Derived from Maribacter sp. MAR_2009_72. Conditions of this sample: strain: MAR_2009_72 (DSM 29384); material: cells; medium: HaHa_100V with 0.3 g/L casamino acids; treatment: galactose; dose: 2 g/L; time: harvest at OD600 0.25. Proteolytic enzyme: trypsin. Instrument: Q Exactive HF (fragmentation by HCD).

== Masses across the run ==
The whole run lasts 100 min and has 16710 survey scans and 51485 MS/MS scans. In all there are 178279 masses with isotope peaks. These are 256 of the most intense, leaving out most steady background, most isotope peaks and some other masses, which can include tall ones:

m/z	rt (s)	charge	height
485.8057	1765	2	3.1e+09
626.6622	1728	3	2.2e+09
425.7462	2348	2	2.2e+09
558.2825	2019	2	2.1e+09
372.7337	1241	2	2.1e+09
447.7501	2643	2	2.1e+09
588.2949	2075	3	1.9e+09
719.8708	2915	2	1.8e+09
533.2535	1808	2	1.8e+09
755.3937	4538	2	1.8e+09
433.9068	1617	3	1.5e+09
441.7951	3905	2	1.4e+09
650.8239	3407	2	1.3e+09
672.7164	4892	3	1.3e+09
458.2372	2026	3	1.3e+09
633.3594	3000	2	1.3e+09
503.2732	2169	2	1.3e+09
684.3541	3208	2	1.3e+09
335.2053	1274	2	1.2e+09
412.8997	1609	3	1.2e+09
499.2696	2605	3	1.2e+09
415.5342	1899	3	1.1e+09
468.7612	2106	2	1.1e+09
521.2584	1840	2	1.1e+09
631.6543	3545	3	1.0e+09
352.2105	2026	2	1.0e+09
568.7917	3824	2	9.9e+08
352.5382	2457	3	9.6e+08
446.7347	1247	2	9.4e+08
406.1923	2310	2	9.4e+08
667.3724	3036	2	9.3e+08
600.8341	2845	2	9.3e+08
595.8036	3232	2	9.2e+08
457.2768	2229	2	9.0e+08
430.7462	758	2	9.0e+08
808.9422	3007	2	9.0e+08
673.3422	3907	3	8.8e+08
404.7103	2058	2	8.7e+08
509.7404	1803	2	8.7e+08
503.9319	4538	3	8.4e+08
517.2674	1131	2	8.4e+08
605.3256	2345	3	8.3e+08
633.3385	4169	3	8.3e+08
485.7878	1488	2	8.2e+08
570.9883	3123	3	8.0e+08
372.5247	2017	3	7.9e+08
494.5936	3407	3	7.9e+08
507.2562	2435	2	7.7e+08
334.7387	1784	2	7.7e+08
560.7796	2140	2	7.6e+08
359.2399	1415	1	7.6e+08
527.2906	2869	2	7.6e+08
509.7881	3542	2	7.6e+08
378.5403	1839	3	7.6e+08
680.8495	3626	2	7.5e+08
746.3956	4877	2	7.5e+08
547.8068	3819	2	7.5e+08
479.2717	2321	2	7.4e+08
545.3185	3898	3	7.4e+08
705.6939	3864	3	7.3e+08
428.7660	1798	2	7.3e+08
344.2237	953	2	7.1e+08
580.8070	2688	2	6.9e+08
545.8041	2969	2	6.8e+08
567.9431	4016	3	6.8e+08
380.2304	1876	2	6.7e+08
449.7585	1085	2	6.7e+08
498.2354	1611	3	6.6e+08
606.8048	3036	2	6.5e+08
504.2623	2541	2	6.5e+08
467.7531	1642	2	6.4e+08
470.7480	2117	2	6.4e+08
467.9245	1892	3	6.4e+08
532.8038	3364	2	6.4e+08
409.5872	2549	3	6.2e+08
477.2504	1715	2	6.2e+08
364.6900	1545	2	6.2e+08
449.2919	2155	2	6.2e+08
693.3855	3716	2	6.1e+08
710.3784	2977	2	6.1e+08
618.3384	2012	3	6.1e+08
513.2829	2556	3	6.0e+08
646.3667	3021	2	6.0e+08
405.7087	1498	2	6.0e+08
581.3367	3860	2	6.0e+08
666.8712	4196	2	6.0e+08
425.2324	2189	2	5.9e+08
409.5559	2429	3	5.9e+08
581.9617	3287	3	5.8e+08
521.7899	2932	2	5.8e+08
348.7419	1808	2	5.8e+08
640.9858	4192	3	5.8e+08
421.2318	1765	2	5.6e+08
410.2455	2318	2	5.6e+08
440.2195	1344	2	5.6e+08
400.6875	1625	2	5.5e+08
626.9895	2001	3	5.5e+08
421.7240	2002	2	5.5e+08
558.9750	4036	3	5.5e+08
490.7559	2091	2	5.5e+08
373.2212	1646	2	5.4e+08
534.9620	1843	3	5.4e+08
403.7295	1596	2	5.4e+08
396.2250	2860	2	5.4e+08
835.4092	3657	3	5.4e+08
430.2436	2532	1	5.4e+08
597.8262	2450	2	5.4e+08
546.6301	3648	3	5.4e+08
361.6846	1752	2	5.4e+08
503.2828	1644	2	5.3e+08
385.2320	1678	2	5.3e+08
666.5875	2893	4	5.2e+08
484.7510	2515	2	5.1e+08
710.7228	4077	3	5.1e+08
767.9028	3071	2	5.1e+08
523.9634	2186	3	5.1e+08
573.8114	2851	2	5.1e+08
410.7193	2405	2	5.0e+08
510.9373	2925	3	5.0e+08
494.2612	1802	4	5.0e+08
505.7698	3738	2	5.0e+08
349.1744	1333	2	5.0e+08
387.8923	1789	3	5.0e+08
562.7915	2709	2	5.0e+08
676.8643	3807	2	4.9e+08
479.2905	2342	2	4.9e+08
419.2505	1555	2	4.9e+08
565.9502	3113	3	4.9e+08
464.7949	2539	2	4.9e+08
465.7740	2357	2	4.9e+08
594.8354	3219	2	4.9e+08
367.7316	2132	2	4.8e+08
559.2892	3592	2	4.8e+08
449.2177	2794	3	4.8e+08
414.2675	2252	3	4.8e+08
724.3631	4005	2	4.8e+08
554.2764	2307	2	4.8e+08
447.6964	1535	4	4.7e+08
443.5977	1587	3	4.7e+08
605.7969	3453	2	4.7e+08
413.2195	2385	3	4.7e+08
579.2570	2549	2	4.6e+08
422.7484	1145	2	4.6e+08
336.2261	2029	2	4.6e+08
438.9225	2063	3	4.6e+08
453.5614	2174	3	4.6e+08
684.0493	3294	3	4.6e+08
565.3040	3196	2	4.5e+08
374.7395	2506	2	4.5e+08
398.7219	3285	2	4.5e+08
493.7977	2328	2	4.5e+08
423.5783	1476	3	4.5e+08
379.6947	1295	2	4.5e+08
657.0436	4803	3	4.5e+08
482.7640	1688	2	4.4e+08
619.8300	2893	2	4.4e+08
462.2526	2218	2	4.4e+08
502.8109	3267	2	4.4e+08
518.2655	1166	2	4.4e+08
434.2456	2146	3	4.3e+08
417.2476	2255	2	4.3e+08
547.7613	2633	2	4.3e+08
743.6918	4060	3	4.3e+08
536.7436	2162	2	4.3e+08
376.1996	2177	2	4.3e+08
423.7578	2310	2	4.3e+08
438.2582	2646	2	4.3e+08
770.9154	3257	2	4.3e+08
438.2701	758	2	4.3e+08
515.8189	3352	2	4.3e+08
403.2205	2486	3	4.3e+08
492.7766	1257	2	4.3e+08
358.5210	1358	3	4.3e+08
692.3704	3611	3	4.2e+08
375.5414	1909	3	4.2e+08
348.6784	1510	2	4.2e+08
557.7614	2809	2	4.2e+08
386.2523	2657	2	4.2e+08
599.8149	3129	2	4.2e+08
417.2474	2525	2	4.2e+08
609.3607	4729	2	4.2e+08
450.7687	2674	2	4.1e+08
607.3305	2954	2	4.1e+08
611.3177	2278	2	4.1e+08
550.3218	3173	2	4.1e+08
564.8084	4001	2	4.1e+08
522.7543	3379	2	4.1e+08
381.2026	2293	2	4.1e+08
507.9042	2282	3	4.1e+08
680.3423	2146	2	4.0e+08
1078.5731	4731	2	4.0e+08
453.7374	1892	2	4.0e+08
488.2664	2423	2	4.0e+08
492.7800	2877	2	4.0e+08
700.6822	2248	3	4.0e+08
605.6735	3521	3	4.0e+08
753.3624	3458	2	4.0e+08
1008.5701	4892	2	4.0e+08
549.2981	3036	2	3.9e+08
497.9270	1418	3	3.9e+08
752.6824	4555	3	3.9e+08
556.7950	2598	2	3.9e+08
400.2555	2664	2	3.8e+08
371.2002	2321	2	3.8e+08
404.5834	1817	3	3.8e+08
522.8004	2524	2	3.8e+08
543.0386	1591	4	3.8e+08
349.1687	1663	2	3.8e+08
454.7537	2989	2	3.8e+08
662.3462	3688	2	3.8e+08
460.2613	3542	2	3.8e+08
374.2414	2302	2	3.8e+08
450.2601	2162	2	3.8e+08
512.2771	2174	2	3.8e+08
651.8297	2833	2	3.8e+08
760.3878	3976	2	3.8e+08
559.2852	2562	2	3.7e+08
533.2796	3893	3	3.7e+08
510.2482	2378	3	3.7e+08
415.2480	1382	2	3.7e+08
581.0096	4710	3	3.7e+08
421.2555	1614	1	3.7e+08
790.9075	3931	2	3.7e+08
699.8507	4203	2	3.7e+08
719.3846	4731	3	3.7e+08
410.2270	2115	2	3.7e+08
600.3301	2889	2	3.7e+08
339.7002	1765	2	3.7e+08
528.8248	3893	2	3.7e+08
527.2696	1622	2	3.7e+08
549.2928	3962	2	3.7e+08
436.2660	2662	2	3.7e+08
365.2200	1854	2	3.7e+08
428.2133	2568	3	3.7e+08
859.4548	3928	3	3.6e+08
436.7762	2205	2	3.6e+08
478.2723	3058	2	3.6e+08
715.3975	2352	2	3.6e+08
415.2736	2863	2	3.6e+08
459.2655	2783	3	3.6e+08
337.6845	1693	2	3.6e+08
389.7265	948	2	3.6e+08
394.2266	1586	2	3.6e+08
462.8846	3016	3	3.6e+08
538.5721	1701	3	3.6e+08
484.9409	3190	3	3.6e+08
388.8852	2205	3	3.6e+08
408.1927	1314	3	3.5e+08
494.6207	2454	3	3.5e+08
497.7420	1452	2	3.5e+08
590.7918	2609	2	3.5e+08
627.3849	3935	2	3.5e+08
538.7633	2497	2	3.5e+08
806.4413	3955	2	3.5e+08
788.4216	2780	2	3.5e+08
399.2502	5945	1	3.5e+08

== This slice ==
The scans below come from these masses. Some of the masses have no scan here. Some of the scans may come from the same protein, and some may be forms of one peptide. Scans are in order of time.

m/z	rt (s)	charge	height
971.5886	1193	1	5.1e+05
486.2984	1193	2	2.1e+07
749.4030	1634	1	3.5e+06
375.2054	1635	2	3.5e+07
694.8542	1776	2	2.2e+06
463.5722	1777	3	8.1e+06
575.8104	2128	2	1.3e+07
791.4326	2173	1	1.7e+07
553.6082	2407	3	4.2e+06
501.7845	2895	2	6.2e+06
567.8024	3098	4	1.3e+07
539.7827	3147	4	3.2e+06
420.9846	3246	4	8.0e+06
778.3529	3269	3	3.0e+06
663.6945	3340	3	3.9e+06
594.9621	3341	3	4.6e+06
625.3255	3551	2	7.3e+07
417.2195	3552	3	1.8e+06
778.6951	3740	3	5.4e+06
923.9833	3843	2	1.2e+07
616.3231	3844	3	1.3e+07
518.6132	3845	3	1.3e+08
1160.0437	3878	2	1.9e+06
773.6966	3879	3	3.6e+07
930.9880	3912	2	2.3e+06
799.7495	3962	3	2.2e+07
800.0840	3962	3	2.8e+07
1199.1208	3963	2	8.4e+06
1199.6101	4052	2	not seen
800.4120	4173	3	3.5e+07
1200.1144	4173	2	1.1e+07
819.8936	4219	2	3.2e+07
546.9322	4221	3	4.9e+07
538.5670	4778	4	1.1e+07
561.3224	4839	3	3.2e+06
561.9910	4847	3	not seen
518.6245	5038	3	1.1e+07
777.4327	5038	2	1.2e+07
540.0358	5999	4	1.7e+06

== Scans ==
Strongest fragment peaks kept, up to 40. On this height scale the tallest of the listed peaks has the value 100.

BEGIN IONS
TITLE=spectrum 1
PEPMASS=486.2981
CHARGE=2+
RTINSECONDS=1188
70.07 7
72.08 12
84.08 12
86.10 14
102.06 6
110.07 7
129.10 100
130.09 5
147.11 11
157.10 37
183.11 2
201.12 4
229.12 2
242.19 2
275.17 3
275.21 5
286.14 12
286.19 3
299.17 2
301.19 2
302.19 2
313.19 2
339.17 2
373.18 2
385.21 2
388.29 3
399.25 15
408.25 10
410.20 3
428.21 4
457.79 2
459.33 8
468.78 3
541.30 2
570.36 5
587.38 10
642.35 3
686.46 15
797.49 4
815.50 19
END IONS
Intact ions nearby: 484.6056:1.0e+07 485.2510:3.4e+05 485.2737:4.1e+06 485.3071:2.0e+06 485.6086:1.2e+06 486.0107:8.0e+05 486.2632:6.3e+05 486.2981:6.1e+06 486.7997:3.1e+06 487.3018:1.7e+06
Assigned peaks:
  72.08 imm V
  84.08 imm K-17
  86.10 imm L/I
  102.06 imm E
  129.10 a2
  130.09 y1-17
  147.11 y1
  157.10 b2
  201.12 internal VE-28
  229.12 internal VE
  242.19 internal LK
  275.21 y2
  286.14 b3
  299.17 internal VQA
  313.19 internal QAL
  385.21 b4
  388.29 y3
  399.25 y7-18^2
  408.25 y7^2
  428.21 internal EVQA
  457.79 y8^2
  459.33 y4
  570.36 y5-17
  587.38 y5
  686.46 y6
  797.49 y7-18
  815.50 y7
Peptide matches:
1. GVEVQALKK (99%)
From: DNA-directed RNA polymerase subunit beta' (rpoC, A0ABY0U333, Maribacter dokdonensis)

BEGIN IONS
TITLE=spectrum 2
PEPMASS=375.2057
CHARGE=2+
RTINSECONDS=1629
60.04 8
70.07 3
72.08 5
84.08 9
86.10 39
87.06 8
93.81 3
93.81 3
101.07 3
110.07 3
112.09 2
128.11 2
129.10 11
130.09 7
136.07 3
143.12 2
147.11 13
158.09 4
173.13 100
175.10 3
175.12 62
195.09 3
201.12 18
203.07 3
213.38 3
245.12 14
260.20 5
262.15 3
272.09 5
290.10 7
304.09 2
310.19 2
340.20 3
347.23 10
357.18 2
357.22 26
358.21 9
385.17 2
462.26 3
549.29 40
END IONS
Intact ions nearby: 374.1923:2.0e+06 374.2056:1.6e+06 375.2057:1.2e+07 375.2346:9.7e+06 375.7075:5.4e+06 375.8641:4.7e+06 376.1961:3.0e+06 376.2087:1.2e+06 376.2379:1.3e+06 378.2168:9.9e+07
Assigned peaks:
  60.04 a1
  84.08 imm K-17
  86.10 imm L/I
  129.10 y1-18
  130.09 y1-17
  147.11 y1
  173.13 a2
  201.12 b2
  203.07 internal SD
  260.20 y2
  272.09 internal SDS-18
  290.10 internal SDS
  347.23 y3
  385.17 b4-18
  462.26 y4
  549.29 y5
Peptide matches:
1. SLSDSLK (98%)
From: DNA-directed RNA polymerase subunit beta' (rpoC, A0ABY0U333, Maribacter dokdonensis)

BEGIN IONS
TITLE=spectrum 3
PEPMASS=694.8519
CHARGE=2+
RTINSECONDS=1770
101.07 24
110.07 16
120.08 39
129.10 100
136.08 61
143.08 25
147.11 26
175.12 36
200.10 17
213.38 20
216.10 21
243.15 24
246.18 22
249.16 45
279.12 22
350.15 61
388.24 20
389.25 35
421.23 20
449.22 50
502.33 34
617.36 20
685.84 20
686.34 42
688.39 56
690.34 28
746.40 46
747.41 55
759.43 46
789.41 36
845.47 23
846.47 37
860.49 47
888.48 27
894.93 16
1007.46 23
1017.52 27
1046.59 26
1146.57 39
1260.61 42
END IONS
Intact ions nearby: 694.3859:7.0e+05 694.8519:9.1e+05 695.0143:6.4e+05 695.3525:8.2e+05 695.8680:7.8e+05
Assigned peaks:
  175.12 y1
  243.15 b2
  449.22 b8-18^2
  686.34 prec-17^2
  690.34 y6
  789.41 y7
  888.48 y8
  1017.52 y9
  1146.57 y10
  1260.61 y11
Peptide matches:
1. KNEEVVESLGER (99%)
From: DNA-directed RNA polymerase subunit beta' (rpoC, A0ABY0U333, Maribacter dokdonensis)

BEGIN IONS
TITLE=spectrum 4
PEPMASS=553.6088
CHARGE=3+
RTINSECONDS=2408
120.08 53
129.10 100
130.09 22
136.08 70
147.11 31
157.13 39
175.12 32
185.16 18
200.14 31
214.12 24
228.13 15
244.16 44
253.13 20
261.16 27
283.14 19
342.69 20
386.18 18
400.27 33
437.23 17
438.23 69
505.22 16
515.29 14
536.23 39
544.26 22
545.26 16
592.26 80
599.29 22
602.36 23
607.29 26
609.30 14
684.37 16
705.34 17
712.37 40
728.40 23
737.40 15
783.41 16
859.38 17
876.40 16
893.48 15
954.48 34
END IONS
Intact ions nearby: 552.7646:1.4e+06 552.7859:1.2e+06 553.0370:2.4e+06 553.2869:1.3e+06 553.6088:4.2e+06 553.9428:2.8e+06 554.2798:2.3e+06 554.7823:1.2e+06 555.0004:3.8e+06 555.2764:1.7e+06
Assigned peaks:
  120.08 imm F
  129.10 y1-18
  130.09 y1-17
  147.11 y1
  214.12 internal VGG
  228.13 internal GGI
  261.16 y2
  386.18 b3
  505.22 y4
  592.26 y5
  599.29 b6
  705.34 y6
  712.37 b7
  783.41 b8
  859.38 y8-17
  876.40 y8
  954.48 b10
Peptide matches:
1. TFHVGGIAGNISEDNK (99%)
From: DNA-directed RNA polymerase subunit beta' (rpoC, A0ABY0U333, Maribacter dokdonensis)

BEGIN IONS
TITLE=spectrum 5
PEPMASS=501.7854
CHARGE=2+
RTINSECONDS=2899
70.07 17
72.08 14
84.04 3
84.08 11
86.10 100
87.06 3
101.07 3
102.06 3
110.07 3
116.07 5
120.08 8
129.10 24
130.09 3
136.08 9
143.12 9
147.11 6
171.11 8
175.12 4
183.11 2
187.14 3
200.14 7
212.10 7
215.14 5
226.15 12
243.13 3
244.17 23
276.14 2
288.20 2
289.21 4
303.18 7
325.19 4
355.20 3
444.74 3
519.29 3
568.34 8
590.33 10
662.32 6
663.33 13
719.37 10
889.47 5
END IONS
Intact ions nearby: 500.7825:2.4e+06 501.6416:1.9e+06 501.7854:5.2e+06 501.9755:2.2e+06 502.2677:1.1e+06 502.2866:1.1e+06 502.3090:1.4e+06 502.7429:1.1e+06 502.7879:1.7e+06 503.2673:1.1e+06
Assigned peaks:
  70.07 imm P
  84.04 imm Q-17
  84.08 imm K-17
  86.10 imm L/I
  101.07 imm Q
  120.08 imm F
  129.10 y1-18
  130.09 y1-17
  143.12 a2
  147.11 y1
  171.11 b2
  215.14 internal IQ(deam)-28
  226.15 y2-18
  243.13 internal IQ(deam)
  244.17 y2
  276.14 internal FQ
  355.20 y3-17
  519.29 y4
  590.33 y5
  719.37 y6
  889.47 y8
Peptide matches:
1. LGIQ(deam)AFQPK (99%)
From: DNA-directed RNA polymerase subunit beta' (rpoC, A0ABY0U333, Maribacter dokdonensis)

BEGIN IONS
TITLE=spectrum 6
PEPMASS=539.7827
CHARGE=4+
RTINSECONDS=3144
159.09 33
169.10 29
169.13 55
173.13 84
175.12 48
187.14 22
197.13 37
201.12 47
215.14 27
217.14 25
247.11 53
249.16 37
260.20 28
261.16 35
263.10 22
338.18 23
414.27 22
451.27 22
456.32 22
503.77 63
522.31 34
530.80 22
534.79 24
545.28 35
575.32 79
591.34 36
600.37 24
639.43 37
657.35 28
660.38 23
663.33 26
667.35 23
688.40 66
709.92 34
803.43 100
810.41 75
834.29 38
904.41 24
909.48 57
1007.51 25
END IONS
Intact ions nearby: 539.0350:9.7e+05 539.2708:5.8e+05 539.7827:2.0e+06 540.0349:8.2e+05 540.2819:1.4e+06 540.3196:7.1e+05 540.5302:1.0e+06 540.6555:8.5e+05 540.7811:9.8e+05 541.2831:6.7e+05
Assigned peaks:
  175.12 y1
  545.28 y9^2
Peptide matches:
1. TFHVGGIAGNISEDNKLEVR (40%)
From: DNA-directed RNA polymerase subunit beta' (rpoC, A0ABY0U333, Maribacter dokdonensis), if the peptide is right

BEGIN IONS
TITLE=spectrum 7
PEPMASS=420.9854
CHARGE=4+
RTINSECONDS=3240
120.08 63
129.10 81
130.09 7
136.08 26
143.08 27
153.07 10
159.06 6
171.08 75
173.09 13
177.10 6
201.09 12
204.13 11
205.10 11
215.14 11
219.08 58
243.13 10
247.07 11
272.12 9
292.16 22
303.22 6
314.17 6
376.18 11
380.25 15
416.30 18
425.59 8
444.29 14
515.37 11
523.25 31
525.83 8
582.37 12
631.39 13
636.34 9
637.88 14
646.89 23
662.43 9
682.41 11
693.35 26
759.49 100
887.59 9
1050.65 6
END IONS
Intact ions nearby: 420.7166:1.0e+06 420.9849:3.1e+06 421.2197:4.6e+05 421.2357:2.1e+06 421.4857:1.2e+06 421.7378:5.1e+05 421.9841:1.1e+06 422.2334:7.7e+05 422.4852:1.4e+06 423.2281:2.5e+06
Assigned peaks:
  120.08 imm F
  129.10 y1-18
  130.09 y1-17
  136.08 imm Y
  143.08 internal AA
  173.09 internal AE-28
  201.09 internal AE
  215.14 internal EL-28
  219.08 a2
  243.13 internal EL
  247.07 b2
  272.12 internal AAE
  292.16 internal YK
  303.22 y2
  314.17 internal AEL
  380.25 y6^2
  416.30 y3
  444.29 y7^2
  515.37 y4
  525.83 y8^2
  582.37 y9^2
  637.88 y10-18^2
  646.89 y10^2
  662.43 y5
  682.41 y11^2
  759.49 y6
  887.59 y7
  1050.65 y8
Peptide matches:
1. DMAAELYKPFVIRK (99%)
From: DNA-directed RNA polymerase subunit beta' (rpoC, A0ABY0U333, Maribacter dokdonensis)

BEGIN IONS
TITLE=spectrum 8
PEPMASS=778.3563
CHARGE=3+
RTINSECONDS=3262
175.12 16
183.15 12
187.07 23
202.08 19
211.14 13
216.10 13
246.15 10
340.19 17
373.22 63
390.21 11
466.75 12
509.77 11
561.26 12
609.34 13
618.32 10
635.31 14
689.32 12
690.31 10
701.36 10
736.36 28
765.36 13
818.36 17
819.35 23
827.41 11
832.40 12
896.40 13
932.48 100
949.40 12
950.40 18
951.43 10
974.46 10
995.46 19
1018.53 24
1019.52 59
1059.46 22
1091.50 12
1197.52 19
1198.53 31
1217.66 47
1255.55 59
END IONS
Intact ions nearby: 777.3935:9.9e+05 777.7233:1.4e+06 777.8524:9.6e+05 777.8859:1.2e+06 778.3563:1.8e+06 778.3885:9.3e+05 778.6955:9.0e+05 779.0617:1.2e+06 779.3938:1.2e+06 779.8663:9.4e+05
Assigned peaks:
  175.12 y1
  390.21 y4
  618.32 y6
  701.36 y7-64
  765.36 y7
  827.41 b7
  832.40 y8-64
  896.40 y8
  995.46 y9-64
  1059.46 y9
Peptide matches:
1. IREDQQGFNSVYMM(ox)LDSGAR (85%)
From: DNA-directed RNA polymerase subunit beta' (rpoC, A0ABY0U333, Maribacter dokdonensis)

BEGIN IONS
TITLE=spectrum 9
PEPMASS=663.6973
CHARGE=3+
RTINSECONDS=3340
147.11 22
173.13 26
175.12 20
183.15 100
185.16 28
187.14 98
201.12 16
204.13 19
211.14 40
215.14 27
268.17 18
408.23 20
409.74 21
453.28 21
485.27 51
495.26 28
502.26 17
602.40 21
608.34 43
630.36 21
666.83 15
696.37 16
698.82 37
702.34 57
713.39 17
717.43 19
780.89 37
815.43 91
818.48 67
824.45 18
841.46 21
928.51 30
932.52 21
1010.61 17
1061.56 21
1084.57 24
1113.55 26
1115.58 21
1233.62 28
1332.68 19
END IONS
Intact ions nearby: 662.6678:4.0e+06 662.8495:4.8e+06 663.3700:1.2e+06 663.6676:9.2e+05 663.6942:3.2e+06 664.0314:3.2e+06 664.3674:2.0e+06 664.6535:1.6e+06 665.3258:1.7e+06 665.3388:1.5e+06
Assigned peaks:
  147.11 y1
  408.23 y3
  409.74 y7^2
  495.26 y4
  502.26 b6
  608.34 y5
  702.34 b8
  815.43 b9
  818.48 y7
  928.51 b10
  932.52 y8
  1061.56 y9
Peptide matches:
1. KSTAGGGE(me)IIENPILSNFK (85%)
From: DNA-directed RNA polymerase subunit beta' (rpoC, A0ABY0U333, Maribacter dokdonensis)

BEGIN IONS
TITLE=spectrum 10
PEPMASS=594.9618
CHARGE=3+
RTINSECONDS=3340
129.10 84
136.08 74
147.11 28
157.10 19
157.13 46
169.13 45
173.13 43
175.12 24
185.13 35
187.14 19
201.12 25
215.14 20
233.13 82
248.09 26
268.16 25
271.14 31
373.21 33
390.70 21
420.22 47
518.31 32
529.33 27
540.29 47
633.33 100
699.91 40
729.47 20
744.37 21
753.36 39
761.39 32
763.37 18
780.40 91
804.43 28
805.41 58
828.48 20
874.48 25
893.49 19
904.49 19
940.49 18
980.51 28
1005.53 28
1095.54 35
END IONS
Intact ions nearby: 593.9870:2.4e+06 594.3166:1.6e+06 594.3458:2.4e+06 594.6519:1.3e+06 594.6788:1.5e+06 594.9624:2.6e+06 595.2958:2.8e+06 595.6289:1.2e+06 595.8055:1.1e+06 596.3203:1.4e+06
Assigned peaks:
  129.10 y1-18
  147.11 y1
  233.13 a2
  390.70 y6^2
  518.31 y4
  633.33 y5
  753.36 y13-17^2
  763.37 y6-17
  780.40 y6
  893.49 y7
  980.51 y8
  1095.54 y9
Peptide matches:
1. M(ox)LQEAVDSLFDNTRK (99%)
From: DNA-directed RNA polymerase subunit beta' (rpoC, A0ABY0U333, Maribacter dokdonensis)

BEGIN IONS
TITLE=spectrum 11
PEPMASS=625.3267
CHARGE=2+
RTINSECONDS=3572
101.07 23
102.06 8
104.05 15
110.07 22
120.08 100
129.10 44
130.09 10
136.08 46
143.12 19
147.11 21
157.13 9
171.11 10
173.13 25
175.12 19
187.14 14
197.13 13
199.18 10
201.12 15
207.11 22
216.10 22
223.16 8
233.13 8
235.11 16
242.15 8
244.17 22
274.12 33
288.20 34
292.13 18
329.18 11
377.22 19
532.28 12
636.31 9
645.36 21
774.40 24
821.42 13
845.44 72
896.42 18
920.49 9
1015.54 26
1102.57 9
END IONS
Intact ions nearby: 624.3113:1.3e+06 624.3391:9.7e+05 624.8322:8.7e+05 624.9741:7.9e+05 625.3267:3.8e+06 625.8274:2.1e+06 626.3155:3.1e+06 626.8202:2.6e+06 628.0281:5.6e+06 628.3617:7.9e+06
Assigned peaks:
  102.06 imm E
  120.08 imm F
  143.12 internal GI-28
  171.11 internal GI
  175.12 y1
  207.11 a2
  235.11 b2
  242.15 internal GIA
  274.12 b3-18
  288.20 y2
  292.13 b3
  329.18 internal SGIA
  532.28 y4
  645.36 y5
  774.40 y6
  845.44 y7
  1015.54 y9
  1102.57 y10
Peptide matches:
1. FSGIAEIEDLR (99%)
From: DNA-directed RNA polymerase subunit beta' (rpoC, A0ABY0U333, Maribacter dokdonensis)

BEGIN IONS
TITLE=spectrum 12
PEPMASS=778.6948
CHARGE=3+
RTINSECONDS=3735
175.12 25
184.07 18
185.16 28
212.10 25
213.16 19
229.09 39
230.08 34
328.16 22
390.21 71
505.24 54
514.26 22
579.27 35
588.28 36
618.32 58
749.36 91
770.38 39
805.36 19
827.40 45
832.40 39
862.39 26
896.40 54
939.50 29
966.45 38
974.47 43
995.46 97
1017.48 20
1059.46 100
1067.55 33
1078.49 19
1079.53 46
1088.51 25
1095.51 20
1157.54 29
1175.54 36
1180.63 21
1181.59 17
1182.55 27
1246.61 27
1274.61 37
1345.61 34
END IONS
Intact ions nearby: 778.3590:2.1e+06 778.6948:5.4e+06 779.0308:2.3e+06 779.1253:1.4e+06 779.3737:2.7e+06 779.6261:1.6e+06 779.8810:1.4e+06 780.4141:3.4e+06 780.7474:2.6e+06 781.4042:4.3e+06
Assigned peaks:
  175.12 y1
  390.21 y4
  505.24 y5
  514.26 b4
  579.27 b10-18^2
  588.28 b10^2
  618.32 y6
  749.36 y7
  770.38 b6
  827.40 b7
  832.40 y8-64
  896.40 y8
  974.47 b8
  995.46 y9-64
  1059.46 y9
  1088.51 b9
  1157.54 b10-18
  1175.54 b10
  1246.61 a11
  1274.61 b11
Peptide matches:
1. IREDQQGFNSVYM(ox)MLDSGAR selected as M+1 (95%)
From: DNA-directed RNA polymerase subunit beta' (rpoC, A0ABY0U333, Maribacter dokdonensis)

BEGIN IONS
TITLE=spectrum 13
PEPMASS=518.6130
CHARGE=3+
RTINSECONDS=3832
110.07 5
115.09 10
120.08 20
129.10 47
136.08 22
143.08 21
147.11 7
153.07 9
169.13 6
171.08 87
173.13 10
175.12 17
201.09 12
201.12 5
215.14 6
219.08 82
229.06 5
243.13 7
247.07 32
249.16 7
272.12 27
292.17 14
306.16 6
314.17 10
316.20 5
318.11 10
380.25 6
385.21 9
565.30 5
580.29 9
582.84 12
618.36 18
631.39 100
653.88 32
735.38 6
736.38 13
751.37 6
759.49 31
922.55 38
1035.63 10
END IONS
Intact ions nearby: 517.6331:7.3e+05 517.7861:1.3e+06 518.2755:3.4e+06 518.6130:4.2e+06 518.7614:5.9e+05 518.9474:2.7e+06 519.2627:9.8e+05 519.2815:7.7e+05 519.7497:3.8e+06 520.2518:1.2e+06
Assigned peaks:
  115.09 internal AA-28
  120.08 imm F
  136.08 imm Y
  143.08 internal AA
  175.12 y1
  201.09 internal AE
  215.14 internal EL-28
  219.08 a2
  229.06 b2-18
  243.13 internal EL
  247.07 b2
  272.12 internal AAE
  292.17 internal YK
  314.17 internal AEL
  316.20 y5^2
  318.11 b3
  380.25 y6^2
  385.21 internal AAEL
  582.84 y9^2
  618.36 y10^2
  631.39 y5
  653.88 y11^2
  759.49 y6
  922.55 y7
  1035.63 y8
Peptide matches:
1. DMAAELYKPFVIR selected as M+1 (99%)
From: DNA-directed RNA polymerase subunit beta' (rpoC, A0ABY0U333, Maribacter dokdonensis)

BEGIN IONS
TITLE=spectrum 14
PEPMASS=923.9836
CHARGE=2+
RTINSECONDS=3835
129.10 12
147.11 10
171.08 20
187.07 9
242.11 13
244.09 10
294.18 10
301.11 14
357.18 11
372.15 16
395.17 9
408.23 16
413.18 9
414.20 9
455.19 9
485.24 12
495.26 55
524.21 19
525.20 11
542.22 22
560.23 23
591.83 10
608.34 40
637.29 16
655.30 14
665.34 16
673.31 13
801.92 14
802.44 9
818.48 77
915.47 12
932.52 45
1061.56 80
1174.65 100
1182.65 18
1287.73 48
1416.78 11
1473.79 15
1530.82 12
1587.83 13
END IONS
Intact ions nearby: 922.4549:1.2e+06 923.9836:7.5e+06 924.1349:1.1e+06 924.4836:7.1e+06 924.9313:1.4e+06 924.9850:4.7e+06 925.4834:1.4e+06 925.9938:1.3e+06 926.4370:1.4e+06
Against scan 9, the neutral mass is about 142.12 Da lighter. Recurring here: that scan's y1, y3, y4, y5, y7, y8 and y9. Shifted by that mass: that scan's b8 to 560.23 (b7 here), b9 to 673.31 (b8 here).
Assigned peaks:
  129.10 y1-18
  147.11 y1
  171.08 b2-18
  187.07 internal GE
  242.11 b3-18
  244.09 internal EN
  294.18 y2
  301.11 internal GGGE
  357.18 internal IEN
  408.23 y3
  413.18 b6-18
  495.26 y4
  542.22 b7-18
  560.23 b7
  608.34 y5
  655.30 b8-18
  673.31 b8
  818.48 y7
  915.47 prec-17^2
  932.52 y8
  1061.56 y9
  1174.65 y10
  1287.73 y11
  1416.78 y12
  1473.79 y13
  1530.82 y14
  1587.83 y15
Peptide matches:
1. STAGGGEIIENPILSNFK (99%)
From: DNA-directed RNA polymerase subunit beta' (rpoC, A0ABY0U333, Maribacter dokdonensis)

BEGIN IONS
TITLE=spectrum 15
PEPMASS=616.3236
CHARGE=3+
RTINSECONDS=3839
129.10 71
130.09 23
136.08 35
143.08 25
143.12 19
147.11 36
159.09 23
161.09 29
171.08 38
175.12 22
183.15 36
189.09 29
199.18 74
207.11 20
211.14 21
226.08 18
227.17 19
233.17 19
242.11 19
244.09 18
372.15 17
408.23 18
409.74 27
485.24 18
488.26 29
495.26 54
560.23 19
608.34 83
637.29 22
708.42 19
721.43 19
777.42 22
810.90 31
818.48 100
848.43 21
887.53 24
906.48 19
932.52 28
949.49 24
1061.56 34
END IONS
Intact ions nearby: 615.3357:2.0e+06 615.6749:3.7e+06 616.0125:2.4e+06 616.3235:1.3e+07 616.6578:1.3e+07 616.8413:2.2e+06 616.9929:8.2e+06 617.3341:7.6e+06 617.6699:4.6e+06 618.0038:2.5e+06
Same neutral mass as scan 14, at another charge and at about the same time. The peaks in common include that scan's b7, y1, y3, y4, y5, y7, y8 and y9.
Assigned peaks:
  129.10 y1-18
  130.09 y1-17
  147.11 y1
  161.09 a2
  171.08 b2-18
  183.15 internal PI-28
  189.09 b2
  199.18 internal II-28
  211.14 internal PI
  226.08 internal EN-18
  227.17 internal II
  242.11 b3-18
  244.09 internal EN
  408.23 y3
  409.74 y7^2
  495.26 y4
  560.23 b7
  608.34 y5
  818.48 y7
  932.52 y8
  1061.56 y9
Peptide matches:
1. STAGGGEIIENPILSNFK (99%)
From: DNA-directed RNA polymerase subunit beta' (rpoC, A0ABY0U333, Maribacter dokdonensis)

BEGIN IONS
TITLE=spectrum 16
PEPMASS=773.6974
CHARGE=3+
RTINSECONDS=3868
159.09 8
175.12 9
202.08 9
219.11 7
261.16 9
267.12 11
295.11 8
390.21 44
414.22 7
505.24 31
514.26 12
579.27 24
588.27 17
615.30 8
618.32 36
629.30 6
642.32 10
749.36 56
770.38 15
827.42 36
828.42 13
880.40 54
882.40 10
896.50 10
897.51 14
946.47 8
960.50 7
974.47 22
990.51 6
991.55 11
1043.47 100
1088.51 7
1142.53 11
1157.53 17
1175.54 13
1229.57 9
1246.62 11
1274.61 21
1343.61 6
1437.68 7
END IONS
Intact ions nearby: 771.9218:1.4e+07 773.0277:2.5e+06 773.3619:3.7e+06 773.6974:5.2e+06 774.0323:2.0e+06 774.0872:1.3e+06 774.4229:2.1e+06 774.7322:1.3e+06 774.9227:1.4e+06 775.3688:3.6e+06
Assigned peaks:
  175.12 y1
  202.08 internal NS
  267.12 internal YM-28
  295.11 internal YM
  390.21 y4
  505.24 y5
  514.26 b4
  579.27 b10-18^2
  588.27 b10^2
  618.32 y6
  629.30 b11-17^2
  642.32 b5
  749.36 y7
  770.38 b6
  880.40 y8
  946.47 a8
  974.47 b8
  1043.47 y9
  1088.51 b9
  1142.53 y10
  1157.53 b10-18
  1175.54 b10
  1229.57 y11
  1246.62 a11
  1274.61 b11
  1343.61 y12
  1437.68 b12
Peptide matches:
1. IREDQQGFNSVYMMLDSGAR selected as M+2 (99%)
From: DNA-directed RNA polymerase subunit beta' (rpoC, A0ABY0U333, Maribacter dokdonensis)

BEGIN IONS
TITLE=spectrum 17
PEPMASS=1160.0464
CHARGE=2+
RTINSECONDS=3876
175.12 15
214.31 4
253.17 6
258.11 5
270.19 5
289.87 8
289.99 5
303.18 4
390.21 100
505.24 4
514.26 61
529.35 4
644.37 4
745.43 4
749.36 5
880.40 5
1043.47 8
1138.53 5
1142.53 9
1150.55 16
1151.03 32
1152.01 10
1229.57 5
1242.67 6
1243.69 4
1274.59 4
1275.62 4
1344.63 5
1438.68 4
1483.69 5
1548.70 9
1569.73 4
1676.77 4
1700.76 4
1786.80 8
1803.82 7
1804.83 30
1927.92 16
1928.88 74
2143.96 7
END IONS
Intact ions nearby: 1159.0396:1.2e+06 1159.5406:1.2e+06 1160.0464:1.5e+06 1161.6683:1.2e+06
Assigned peaks:
  175.12 y1
  253.17 b2-17
  270.19 b2
  303.18 y3
  390.21 y4
  505.24 y5
  514.26 b4
  749.36 y7
  880.40 y8
  1043.47 y9
  1142.53 y10
  1151.03 prec-17^2
  1229.57 y11
  1275.62 b11
  1438.68 b12
  1548.70 y14
  1569.73 b13
  1676.77 y15
  1700.76 b14
  1786.80 y16-18
  1804.83 y16
  1928.88 b16
  2143.96 b19
Peptide matches:
1. IREDQQGFN(deam)SVYMMLDSGAR selected as M+1 (70%)
2. IREDQQ(deam)GFNSVYMMLDSGAR selected as M+1 (10%)
From: DNA-directed RNA polymerase subunit beta' (rpoC, A0ABY0U333, Maribacter dokdonensis), if the peptide is right

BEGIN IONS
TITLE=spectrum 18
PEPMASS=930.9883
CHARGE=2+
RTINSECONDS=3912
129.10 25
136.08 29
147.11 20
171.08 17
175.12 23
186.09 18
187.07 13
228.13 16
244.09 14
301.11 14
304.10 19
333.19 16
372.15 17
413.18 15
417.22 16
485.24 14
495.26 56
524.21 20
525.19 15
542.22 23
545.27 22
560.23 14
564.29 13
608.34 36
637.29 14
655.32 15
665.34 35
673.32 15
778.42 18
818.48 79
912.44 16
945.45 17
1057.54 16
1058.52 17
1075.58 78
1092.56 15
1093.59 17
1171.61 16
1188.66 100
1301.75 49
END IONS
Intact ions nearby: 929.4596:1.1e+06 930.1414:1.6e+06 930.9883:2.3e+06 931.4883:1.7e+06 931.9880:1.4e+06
Assigned peaks:
  129.10 y1-18
  147.11 y1
  171.08 b2-18
  186.09 internal AGG
  187.07 internal GE
  244.09 internal GGE
  301.11 internal GGGE
  413.18 b6-18
  495.26 y4
  542.22 b7-18
  560.23 b7
  608.34 y5
  673.32 b8
  818.48 y7
  1075.58 y9
  1188.66 y10
  1301.75 y11
Peptide matches:
1. STAGGGEIIE(me)NPILSNFK (40%)
From: DNA-directed RNA polymerase subunit beta' (rpoC, A0ABY0U333, Maribacter dokdonensis), if the peptide is right

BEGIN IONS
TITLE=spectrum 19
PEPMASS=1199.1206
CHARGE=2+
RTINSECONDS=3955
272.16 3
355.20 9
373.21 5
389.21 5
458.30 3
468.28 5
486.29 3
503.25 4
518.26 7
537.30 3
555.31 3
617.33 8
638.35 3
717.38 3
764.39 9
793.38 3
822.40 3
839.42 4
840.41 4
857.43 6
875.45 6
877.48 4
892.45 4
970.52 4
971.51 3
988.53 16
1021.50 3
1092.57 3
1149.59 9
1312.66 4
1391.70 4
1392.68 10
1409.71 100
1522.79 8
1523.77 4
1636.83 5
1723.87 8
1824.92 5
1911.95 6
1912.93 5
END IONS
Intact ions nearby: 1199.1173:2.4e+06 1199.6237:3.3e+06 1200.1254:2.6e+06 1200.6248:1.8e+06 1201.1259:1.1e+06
Assigned peaks:
  272.16 b3
  355.20 b4-18
  373.21 b4
  389.21 y4
  458.30 a5
  468.28 b5-18
  486.29 b5
  518.26 y5
  555.31 b6-18
  617.33 y6
  764.39 y7
  857.43 b9-18
  875.45 b9
  877.48 y8
  970.52 b10-18
  971.51 b10-17
  988.53 b10
  1092.57 y10
  1149.59 y11
  1312.66 y12
  1391.70 y13-18
  1409.71 y13
  1522.79 y14
  1636.83 y15
  1723.87 y16
  1824.92 y17
  1911.95 y18
Peptide matches:
1. TGITLSTSNIPYGSQLFVENGAK (99%)
From: DNA-directed RNA polymerase subunit beta' (rpoC, A0ABY0U333, Maribacter dokdonensis)

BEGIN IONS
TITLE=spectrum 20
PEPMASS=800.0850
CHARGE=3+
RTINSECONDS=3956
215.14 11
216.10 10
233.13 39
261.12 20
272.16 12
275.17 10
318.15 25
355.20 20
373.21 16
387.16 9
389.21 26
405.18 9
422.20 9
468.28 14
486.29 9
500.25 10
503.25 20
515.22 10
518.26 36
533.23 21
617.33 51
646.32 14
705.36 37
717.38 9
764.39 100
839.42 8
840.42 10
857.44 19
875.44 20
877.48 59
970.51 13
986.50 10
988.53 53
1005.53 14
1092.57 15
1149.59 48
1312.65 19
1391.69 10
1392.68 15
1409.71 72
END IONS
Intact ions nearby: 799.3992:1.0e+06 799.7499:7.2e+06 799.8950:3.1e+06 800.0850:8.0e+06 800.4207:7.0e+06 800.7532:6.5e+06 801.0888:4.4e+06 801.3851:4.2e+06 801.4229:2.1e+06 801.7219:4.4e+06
Assigned peaks:
  215.14 internal IT
  216.10 internal SQ
  233.13 internal PY-28
  261.12 internal PY
  272.16 b3
  275.17 y3
  318.15 internal PYG
  355.20 b4-18
  373.21 b4
  389.21 y4
  405.18 internal PYGS
  468.28 b5-18
  486.29 b5
  500.25 y5-18
  518.26 y5
  533.23 internal PYGSQ
  617.33 y6
  646.32 internal PYGSQL
  705.36 y13^2
  764.39 y7
  857.44 b9-18
  875.44 b9
  877.48 y8
  970.51 b10-18
  988.53 b10
  1005.53 y9
  1092.57 y10
  1149.59 y11
  1312.65 y12
  1391.69 y13-18
  1392.68 y13-18+i
  1409.71 y13
Peptide matches:
1. TGITLSTSNIPYGSQLFVENGAK selected as M+1 (99%)
From: DNA-directed RNA polymerase subunit beta' (rpoC, A0ABY0U333, Maribacter dokdonensis)

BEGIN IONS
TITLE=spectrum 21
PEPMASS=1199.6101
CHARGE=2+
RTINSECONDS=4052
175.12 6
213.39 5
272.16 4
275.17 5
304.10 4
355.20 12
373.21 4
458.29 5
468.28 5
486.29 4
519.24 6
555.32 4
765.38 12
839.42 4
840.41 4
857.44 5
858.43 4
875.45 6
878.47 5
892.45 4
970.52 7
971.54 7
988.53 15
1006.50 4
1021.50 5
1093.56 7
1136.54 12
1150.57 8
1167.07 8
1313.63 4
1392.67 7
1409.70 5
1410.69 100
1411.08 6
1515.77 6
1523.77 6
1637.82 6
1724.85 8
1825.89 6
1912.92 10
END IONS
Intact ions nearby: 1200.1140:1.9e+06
Compared with scan 19, this peptide measures about 0.98 Da heavier. Shared peaks include that scan's b3, b4, b5, b9 and b10. Moved by the same mass: that scan's y5 to 519.24, y7 to 765.38, y8 to 878.47, y10 to 1093.56, y11 to 1150.57.
Assigned peaks:
  272.16 b3
  275.17 y3
  355.20 b4-18
  373.21 b4
  458.29 a5
  468.28 b5-18
  486.29 b5
  519.24 y5
  555.32 b6-18
  765.38 y7
  857.44 b9-18
  858.43 b9-17
  875.45 b9
  878.47 y8
  970.52 b10-18
  988.53 b10
  1006.50 y9
  1093.56 y10
  1150.57 y11
  1313.63 y12
  1392.67 y13-18
  1410.69 y13
  1523.77 y14
  1637.82 y15
  1724.85 y16
  1825.89 y17
  1912.92 y18
Peptide matches:
1. TGITLSTSNIPYGSQLFVEN(deam)GAK (95%)
From: DNA-directed RNA polymerase subunit beta' (rpoC, A0ABY0U333, Maribacter dokdonensis)

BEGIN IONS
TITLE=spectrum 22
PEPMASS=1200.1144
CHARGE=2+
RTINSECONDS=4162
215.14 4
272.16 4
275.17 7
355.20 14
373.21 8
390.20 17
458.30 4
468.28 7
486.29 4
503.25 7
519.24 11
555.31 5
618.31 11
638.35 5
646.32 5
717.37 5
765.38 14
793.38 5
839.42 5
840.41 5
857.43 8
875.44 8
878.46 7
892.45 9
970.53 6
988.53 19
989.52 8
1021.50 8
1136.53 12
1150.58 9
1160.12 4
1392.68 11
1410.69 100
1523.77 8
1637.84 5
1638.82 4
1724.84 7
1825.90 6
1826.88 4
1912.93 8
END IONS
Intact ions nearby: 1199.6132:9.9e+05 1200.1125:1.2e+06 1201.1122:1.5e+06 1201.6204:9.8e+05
Assigned peaks:
  215.14 internal IT
  272.16 b3
  275.17 y3
  355.20 b4-18
  373.21 b4
  390.20 y4
  458.30 a5
  468.28 b5-18
  486.29 b5
  519.24 y5
  555.31 b6-18
  618.31 y6
  646.32 internal PYGSQL
  765.38 y7
  857.43 b9-18
  875.44 b9
  878.46 y8
  970.53 b10-18
  988.53 b10
  1150.58 y11
  1392.68 b14
  1410.69 y13
  1523.77 y14
  1637.84 y15
  1724.84 y16
  1825.90 y17
  1912.93 y18
Peptide matches:
1. TGITLSTSNIPYGSQLFVEN(deam)GAK selected as M+1 (90%)
From: DNA-directed RNA polymerase subunit beta' (rpoC, A0ABY0U333, Maribacter dokdonensis)

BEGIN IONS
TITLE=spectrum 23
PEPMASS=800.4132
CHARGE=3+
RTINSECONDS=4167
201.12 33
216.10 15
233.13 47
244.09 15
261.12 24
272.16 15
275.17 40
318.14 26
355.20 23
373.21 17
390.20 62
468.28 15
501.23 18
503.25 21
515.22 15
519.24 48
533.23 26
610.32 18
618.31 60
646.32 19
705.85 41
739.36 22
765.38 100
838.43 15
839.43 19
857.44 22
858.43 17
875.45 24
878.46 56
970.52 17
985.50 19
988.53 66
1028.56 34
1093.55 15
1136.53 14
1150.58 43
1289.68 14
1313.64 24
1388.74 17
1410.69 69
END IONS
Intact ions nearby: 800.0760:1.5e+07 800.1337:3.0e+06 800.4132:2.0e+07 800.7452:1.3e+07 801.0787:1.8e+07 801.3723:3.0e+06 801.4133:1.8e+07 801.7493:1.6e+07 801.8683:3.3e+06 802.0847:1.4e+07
Assigned peaks:
  201.12 y2-17
  216.10 internal SQ
  233.13 internal PY-28
  244.09 internal N(deam)GA
  261.12 internal PY
  272.16 b3
  275.17 y3
  318.14 internal PYG
  355.20 b4-18
  373.21 b4
  390.20 y4
  468.28 b5-18
  501.23 y5-18
  519.24 y5
  533.23 internal PYGSQ
  618.31 y6
  646.32 internal PYGSQL
  705.85 y13^2
  765.38 y7
  857.44 b9-18
  858.43 b9-17
  875.45 b9
  878.46 y8
  970.52 b10-18
  988.53 b10
  1093.55 y10
  1150.58 y11
  1313.64 y12
  1410.69 y13
Peptide matches:
1. TGITLSTSNIPYGSQLFVEN(deam)GAK selected as M+1 (90%)
From: DNA-directed RNA polymerase subunit beta' (rpoC, A0ABY0U333, Maribacter dokdonensis)

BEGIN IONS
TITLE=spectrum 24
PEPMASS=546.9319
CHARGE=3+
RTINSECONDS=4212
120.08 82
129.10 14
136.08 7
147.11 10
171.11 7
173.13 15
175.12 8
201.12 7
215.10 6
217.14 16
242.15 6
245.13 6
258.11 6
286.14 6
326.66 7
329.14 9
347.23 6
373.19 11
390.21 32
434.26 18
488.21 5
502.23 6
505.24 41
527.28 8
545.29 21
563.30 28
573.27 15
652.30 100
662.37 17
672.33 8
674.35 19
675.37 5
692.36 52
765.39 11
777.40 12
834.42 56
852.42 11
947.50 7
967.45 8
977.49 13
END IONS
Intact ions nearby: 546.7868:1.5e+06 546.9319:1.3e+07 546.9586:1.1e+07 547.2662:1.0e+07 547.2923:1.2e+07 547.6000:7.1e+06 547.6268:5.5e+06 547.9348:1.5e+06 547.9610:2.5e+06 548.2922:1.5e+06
Assigned peaks:
  120.08 imm F
  171.11 internal AV
  173.13 internal SL-28
  175.12 y1
  201.12 internal SL
  215.10 internal VD
  217.14 a2
  242.15 internal LQ
  245.13 b2
  258.11 internal QE
  286.14 internal AVD
  326.66 y5^2
  329.14 internal QEA
  373.19 b3
  390.21 y3
  488.21 y4-17
  502.23 b4
  505.24 y4
  573.27 b5
  652.30 y5
  672.33 b6
  765.39 y6
  834.42 y7-18
  852.42 y7
  967.45 y8
Peptide matches:
1. MLQEAVDSLFDNTR (99%)
From: DNA-directed RNA polymerase subunit beta' (rpoC, A0ABY0U333, Maribacter dokdonensis)

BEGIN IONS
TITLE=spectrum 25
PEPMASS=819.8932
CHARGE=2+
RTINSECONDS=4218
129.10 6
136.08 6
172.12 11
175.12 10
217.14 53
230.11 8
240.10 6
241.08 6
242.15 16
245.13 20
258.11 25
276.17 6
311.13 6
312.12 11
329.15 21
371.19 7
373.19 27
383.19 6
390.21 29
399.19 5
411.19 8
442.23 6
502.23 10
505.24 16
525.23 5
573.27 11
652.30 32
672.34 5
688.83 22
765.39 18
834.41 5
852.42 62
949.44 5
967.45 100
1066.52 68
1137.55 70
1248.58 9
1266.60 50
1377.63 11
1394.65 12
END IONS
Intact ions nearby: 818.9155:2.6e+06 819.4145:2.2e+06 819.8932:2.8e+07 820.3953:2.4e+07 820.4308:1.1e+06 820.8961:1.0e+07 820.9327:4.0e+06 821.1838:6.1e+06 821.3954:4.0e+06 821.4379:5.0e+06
Same neutral mass as scan 24, at another charge and at about the same time. Recurring here: scan 24's b6, y1, y3, y4, y5, y6, y7 and y8.
Assigned peaks:
  175.12 y1
  217.14 a2
  230.11 internal QE-28
  240.10 internal QE-18
  242.15 internal LQ
  245.13 b2
  258.11 internal QE
  276.17 y2
  311.13 internal QEA-18
  329.15 internal QEA
  371.19 internal LQE
  373.19 b3
  390.21 y3
  442.23 internal LQEA
  502.23 b4
  505.24 y4
  573.27 b5
  652.30 y5
  672.34 b6
  688.83 y12-18^2
  765.39 y6
  834.41 y7-18
  852.42 y7
  949.44 y8-18
  967.45 y8
  1066.52 y9
  1137.55 y10
  1248.58 y11-18
  1266.60 y11
  1377.63 y12-17
  1394.65 y12
Peptide matches:
1. MLQEAVDSLFDNTR (99%)
From: DNA-directed RNA polymerase subunit beta' (rpoC, A0ABY0U333, Maribacter dokdonensis)

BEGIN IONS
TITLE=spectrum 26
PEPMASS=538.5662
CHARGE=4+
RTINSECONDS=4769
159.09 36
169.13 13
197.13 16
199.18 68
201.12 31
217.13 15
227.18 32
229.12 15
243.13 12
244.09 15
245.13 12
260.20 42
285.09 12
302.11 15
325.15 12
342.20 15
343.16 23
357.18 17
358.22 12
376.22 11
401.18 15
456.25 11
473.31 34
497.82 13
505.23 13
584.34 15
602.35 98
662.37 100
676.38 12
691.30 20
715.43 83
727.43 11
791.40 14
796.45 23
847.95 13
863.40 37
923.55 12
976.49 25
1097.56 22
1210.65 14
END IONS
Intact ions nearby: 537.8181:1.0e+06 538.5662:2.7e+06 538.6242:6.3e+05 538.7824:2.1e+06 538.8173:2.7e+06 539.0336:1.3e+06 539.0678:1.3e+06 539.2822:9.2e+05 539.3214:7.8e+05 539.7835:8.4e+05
Assigned peaks:
  159.09 imm W
  169.13 internal PV-28
  197.13 internal PV
  199.18 a2
  201.12 internal ID-28
  227.18 b2
  229.12 internal ID
  243.13 internal LE
  244.09 internal EN
  260.20 y2
  302.11 internal WD
  325.15 internal ENV-18
  342.20 b3
  343.16 internal ENV
  357.18 internal LEN
  358.22 y6^2
  401.18 internal VWD
  456.25 internal LENV
  473.31 y4
  584.34 y5-18
  602.35 y5
  662.37 b11^2
  715.43 y6
  923.55 b8
Peptide matches:
1. IIDKKEPVVWDILENVLK (99%)
From: DNA-directed RNA polymerase subunit beta' (rpoC, A0ABY0U333, Maribacter dokdonensis)

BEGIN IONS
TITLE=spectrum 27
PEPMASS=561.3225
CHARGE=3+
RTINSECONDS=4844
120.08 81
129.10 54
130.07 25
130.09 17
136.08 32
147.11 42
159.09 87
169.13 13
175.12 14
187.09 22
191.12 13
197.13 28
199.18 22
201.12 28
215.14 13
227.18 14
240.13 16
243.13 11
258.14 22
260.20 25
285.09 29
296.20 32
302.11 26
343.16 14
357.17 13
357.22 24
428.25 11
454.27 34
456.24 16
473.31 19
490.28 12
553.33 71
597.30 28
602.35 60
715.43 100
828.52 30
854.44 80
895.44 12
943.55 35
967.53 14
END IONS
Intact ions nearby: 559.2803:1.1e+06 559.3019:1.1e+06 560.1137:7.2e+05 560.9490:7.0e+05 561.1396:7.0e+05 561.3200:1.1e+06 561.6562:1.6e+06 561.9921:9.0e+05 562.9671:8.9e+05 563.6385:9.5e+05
Compared with scan 26, this peptide measures about 469.29 Da lighter. Shared peaks include that scan's y2, y4, y5 and y6. Shifted by that mass: scan 26's b8 to 454.27 (b4 here).
Assigned peaks:
  129.10 y1-18
  130.09 y1-17
  147.11 y1
  159.09 imm W
  169.13 internal PV-28
  197.13 internal PV
  199.18 internal IL-28
  215.14 internal LE-28
  227.18 internal IL
  240.13 b2-18
  243.13 internal LE
  258.14 b2
  260.20 y2
  296.20 internal PVV
  302.11 internal WD
  343.16 internal ENV
  454.27 b4
  473.31 y4
  553.33 b5
  597.30 internal PVVWD
  602.35 y5
  715.43 y6
  828.52 y7
  854.44 b7
  943.55 y8
  967.53 b8
Peptide matches:
1. KEPVVWDILENVLK (99%)
From: DNA-directed RNA polymerase subunit beta' (rpoC, A0ABY0U333, Maribacter dokdonensis)

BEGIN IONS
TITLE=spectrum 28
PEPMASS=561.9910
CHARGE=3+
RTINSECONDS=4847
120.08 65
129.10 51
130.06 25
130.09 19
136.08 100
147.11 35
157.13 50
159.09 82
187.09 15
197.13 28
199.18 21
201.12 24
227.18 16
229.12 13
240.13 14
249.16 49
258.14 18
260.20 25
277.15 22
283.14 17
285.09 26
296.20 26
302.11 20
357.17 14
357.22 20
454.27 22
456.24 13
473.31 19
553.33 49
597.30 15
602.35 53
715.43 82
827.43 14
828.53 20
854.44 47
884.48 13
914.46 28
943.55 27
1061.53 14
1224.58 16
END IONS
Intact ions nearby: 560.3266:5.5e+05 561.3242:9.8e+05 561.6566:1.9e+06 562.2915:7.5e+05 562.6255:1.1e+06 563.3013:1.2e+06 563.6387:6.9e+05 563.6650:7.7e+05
Assigned peaks:
  129.10 y1-18
  130.09 y1-17
  147.11 y1
  159.09 imm W
  197.13 internal PV
  199.18 internal IL-28
  201.12 internal DI-28
  227.18 internal IL
  229.12 internal DI
  240.13 b2-18
  258.14 b2
  260.20 y2
  296.20 internal PVV
  302.11 internal WD
  454.27 b4
  456.24 internal LENV
  473.31 y4
  553.33 b5
  597.30 internal PVVWD
  602.35 y5
  715.43 y6
  828.53 y7
  854.44 b7
  943.55 y8
Peptide matches:
1. KEPVVWDILENVLK selected as M+2 (99%)
From: DNA-directed RNA polymerase subunit beta' (rpoC, A0ABY0U333, Maribacter dokdonensis)

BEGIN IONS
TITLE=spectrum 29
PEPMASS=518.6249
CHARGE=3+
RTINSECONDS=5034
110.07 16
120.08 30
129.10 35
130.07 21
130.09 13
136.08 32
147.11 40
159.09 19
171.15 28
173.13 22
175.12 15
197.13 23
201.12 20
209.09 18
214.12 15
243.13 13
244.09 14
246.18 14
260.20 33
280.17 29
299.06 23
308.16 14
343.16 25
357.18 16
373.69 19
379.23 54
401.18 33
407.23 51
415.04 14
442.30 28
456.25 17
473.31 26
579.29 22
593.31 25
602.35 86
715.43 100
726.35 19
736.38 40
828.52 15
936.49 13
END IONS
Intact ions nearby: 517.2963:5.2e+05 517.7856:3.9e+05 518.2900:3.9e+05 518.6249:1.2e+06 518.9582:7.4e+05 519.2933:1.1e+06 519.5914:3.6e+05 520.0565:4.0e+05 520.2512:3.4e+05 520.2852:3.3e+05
Relative to scan 27, the neutral mass is about 128.09 Da lighter. Shared peaks include scan 27's y1, y2, y4, y5, y6 and y7. Moved by the same mass: scan 27's b7 to 726.35 (b6 here).
Assigned peaks:
  129.10 y1-18
  130.09 y1-17
  147.11 y1
  159.09 imm W
  197.13 internal PV
  209.09 b2-18
  214.12 internal NV
  243.13 internal LE
  244.09 internal EN
  260.20 y2
  308.16 b3-18
  343.16 internal ENV
  357.18 internal LEN
  401.18 internal VWD
  407.23 b4-18
  456.25 internal LENV
  473.31 y4
  593.31 b5-18
  602.35 y5
  715.43 y6
  726.35 b6
  828.52 y7
Peptide matches:
1. EPVVWDILENVLK (99%)
From: DNA-directed RNA polymerase subunit beta' (rpoC, A0ABY0U333, Maribacter dokdonensis)

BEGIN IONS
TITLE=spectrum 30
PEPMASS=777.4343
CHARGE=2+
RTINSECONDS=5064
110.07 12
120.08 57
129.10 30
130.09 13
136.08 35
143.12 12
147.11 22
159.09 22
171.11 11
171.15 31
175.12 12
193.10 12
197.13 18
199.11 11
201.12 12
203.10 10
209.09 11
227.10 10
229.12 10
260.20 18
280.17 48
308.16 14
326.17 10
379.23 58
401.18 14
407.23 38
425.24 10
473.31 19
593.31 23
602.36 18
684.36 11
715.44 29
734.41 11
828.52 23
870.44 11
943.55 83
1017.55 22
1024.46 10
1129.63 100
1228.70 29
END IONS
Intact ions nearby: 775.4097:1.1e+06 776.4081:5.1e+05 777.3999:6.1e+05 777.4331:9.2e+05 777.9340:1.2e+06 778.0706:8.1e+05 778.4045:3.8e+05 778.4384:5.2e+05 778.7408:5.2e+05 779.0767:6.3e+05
The same neutral mass as scan 29, in a different charge state. Shared peaks include that scan's y1, y2, y4, y5, y6 and y7.
Assigned peaks:
  129.10 y1-18
  130.09 y1-17
  147.11 y1
  159.09 imm W
  197.13 internal PV
  199.11 a2
  201.12 internal DI-28
  209.09 b2-18
  227.10 b2
  229.12 internal DI
  260.20 y2
  308.16 b3-18
  326.17 b3
  401.18 internal VWD
  407.23 b4-18
  425.24 b4
  473.31 y4
  593.31 b5-18
  602.36 y5
  715.44 y6
  828.52 y7
  943.55 y8
  1129.63 y9
  1228.70 y10
Peptide matches:
1. EPVVWDILENVLK (99%)
From: DNA-directed RNA polymerase subunit beta' (rpoC, A0ABY0U333, Maribacter dokdonensis)

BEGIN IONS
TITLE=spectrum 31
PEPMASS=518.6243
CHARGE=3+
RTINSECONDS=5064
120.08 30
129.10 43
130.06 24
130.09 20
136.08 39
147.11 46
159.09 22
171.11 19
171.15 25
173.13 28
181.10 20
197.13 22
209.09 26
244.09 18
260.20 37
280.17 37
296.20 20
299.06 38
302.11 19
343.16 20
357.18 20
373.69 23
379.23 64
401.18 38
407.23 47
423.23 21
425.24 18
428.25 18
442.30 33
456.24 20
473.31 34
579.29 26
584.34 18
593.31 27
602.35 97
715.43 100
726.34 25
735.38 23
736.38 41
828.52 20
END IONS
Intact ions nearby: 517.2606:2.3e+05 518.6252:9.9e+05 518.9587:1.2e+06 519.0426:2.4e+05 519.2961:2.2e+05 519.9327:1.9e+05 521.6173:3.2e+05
Same precursor as scan 29. Recurring here: scan 29's b6, y1, y2, y4, y5, y6 and y7.
Assigned peaks:
  129.10 y1-18
  130.09 y1-17
  147.11 y1
  159.09 imm W
  197.13 internal PV
  209.09 b2-18
  244.09 internal EN
  260.20 y2
  296.20 internal PVV
  302.11 internal WD
  343.16 internal ENV
  357.18 internal LEN
  401.18 internal VWD
  407.23 b4-18
  425.24 b4
  456.24 internal LENV
  473.31 y4
  584.34 y5-18
  593.31 b5-18
  602.35 y5
  715.43 y6
  726.34 b6
  828.52 y7
Peptide matches:
1. EPVVWDILENVLK (99%)
From: DNA-directed RNA polymerase subunit beta' (rpoC, A0ABY0U333, Maribacter dokdonensis)

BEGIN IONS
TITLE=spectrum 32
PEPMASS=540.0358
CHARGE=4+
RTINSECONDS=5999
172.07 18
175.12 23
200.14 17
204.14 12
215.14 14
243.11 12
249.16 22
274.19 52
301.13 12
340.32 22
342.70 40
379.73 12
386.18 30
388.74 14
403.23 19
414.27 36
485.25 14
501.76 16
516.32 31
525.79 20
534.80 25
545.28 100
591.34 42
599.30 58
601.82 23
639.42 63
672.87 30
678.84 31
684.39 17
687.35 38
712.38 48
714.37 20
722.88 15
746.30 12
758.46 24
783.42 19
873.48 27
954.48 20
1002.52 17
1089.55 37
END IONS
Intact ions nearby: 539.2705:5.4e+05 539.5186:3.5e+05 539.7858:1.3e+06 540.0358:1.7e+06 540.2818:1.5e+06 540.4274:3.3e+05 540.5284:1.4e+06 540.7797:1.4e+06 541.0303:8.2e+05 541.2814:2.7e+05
Assigned peaks:
  172.07 internal GN
  175.12 y1
  243.11 internal AGN
  274.19 y2
  379.73 y6^2
  386.18 b3
  403.23 y3
  485.25 b4
  501.76 y8^2
  516.32 y4
  545.28 y9^2
  599.30 b6
  601.82 y10^2
  678.84 y12-17^2
  684.39 a7
  687.35 y12^2
  712.38 b7
  714.37 y13-17^2
  722.88 y13^2
  758.46 y6
  783.42 b8
  873.48 y7
  954.48 b10
  1002.52 y8
  1089.55 y9
Peptide matches:
1. TFHVGGIAGNISEDNKLEVR selected as M+1 (99%)
From: DNA-directed RNA polymerase subunit beta' (rpoC, A0ABY0U333, Maribacter dokdonensis)

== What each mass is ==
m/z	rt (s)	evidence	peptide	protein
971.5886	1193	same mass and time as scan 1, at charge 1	GVEVQALKK	rpoC
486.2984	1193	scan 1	GVEVQALKK	rpoC
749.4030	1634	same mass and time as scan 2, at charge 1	SLSDSLK	rpoC
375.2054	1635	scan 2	SLSDSLK	rpoC
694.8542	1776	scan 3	KNEEVVESLGER	rpoC
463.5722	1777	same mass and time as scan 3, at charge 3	KNEEVVESLGER	rpoC
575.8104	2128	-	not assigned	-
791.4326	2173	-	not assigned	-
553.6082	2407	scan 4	TFHVGGIAGNISEDNK	rpoC
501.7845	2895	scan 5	LGIQ(deam)AFQPK	rpoC
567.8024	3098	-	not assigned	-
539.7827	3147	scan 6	TFHVGGIAGNISEDNKLEVR (only a guess)	rpoC, if the peptide is right
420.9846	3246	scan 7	DMAAELYKPFVIRK	rpoC
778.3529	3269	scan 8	IREDQQGFNSVYMM(ox)LDSGAR	rpoC
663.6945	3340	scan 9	KSTAGGGE(me)IIENPILSNFK	rpoC
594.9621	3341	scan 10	M(ox)LQEAVDSLFDNTRK	rpoC
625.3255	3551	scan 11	FSGIAEIEDLR	rpoC
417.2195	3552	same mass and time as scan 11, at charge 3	FSGIAEIEDLR	rpoC
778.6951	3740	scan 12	IREDQQGFNSVYM(ox)MLDSGAR selected as M+1	rpoC
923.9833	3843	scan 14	STAGGGEIIENPILSNFK	rpoC
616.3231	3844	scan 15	STAGGGEIIENPILSNFK	rpoC
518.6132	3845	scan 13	DMAAELYKPFVIR selected as M+1	rpoC
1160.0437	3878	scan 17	IREDQQGFN(deam)SVYMMLDSGAR selected as M+1 (uncertain)	rpoC, if the peptide is right
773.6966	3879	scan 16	IREDQQGFNSVYMMLDSGAR selected as M+2	rpoC
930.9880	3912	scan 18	STAGGGEIIE(me)NPILSNFK (only a guess)	rpoC, if the peptide is right
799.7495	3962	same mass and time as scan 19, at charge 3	TGITLSTSNIPYGSQLFVENGAK	rpoC
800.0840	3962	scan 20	TGITLSTSNIPYGSQLFVENGAK selected as M+1	rpoC
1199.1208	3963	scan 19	TGITLSTSNIPYGSQLFVENGAK	rpoC
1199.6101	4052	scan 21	TGITLSTSNIPYGSQLFVEN(deam)GAK	rpoC
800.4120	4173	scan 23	TGITLSTSNIPYGSQLFVEN(deam)GAK selected as M+1	rpoC
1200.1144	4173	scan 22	TGITLSTSNIPYGSQLFVEN(deam)GAK selected as M+1	rpoC
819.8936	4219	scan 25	MLQEAVDSLFDNTR	rpoC
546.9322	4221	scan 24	MLQEAVDSLFDNTR	rpoC
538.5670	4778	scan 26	IIDKKEPVVWDILENVLK	rpoC
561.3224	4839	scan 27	KEPVVWDILENVLK	rpoC
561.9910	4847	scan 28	KEPVVWDILENVLK selected as M+2	rpoC
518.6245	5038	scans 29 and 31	EPVVWDILENVLK	rpoC
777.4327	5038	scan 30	EPVVWDILENVLK	rpoC
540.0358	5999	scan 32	TFHVGGIAGNISEDNKLEVR selected as M+1	rpoC

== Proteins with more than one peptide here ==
- Scans 1, 2, 3, 4, 5, 7, 8, 9, 10, 11, 12, 13, 14, 15, 16, 19, 20, 21, 22, 23, 24, 25, 26, 27, 28, 29, 30, 31 and 32: 18 peptides of DNA-directed RNA polymerase subunit beta' (rpoC, A0ABY0U333, Maribacter dokdonensis). These scans cover residues 315-329, 343-349, 388-401, 417-434, 449-457, 717-736, 757-775, 830-849, 945-975 and 1004-1026 of its 1432 residues. Scans 6, 17 and 18 may belong here too.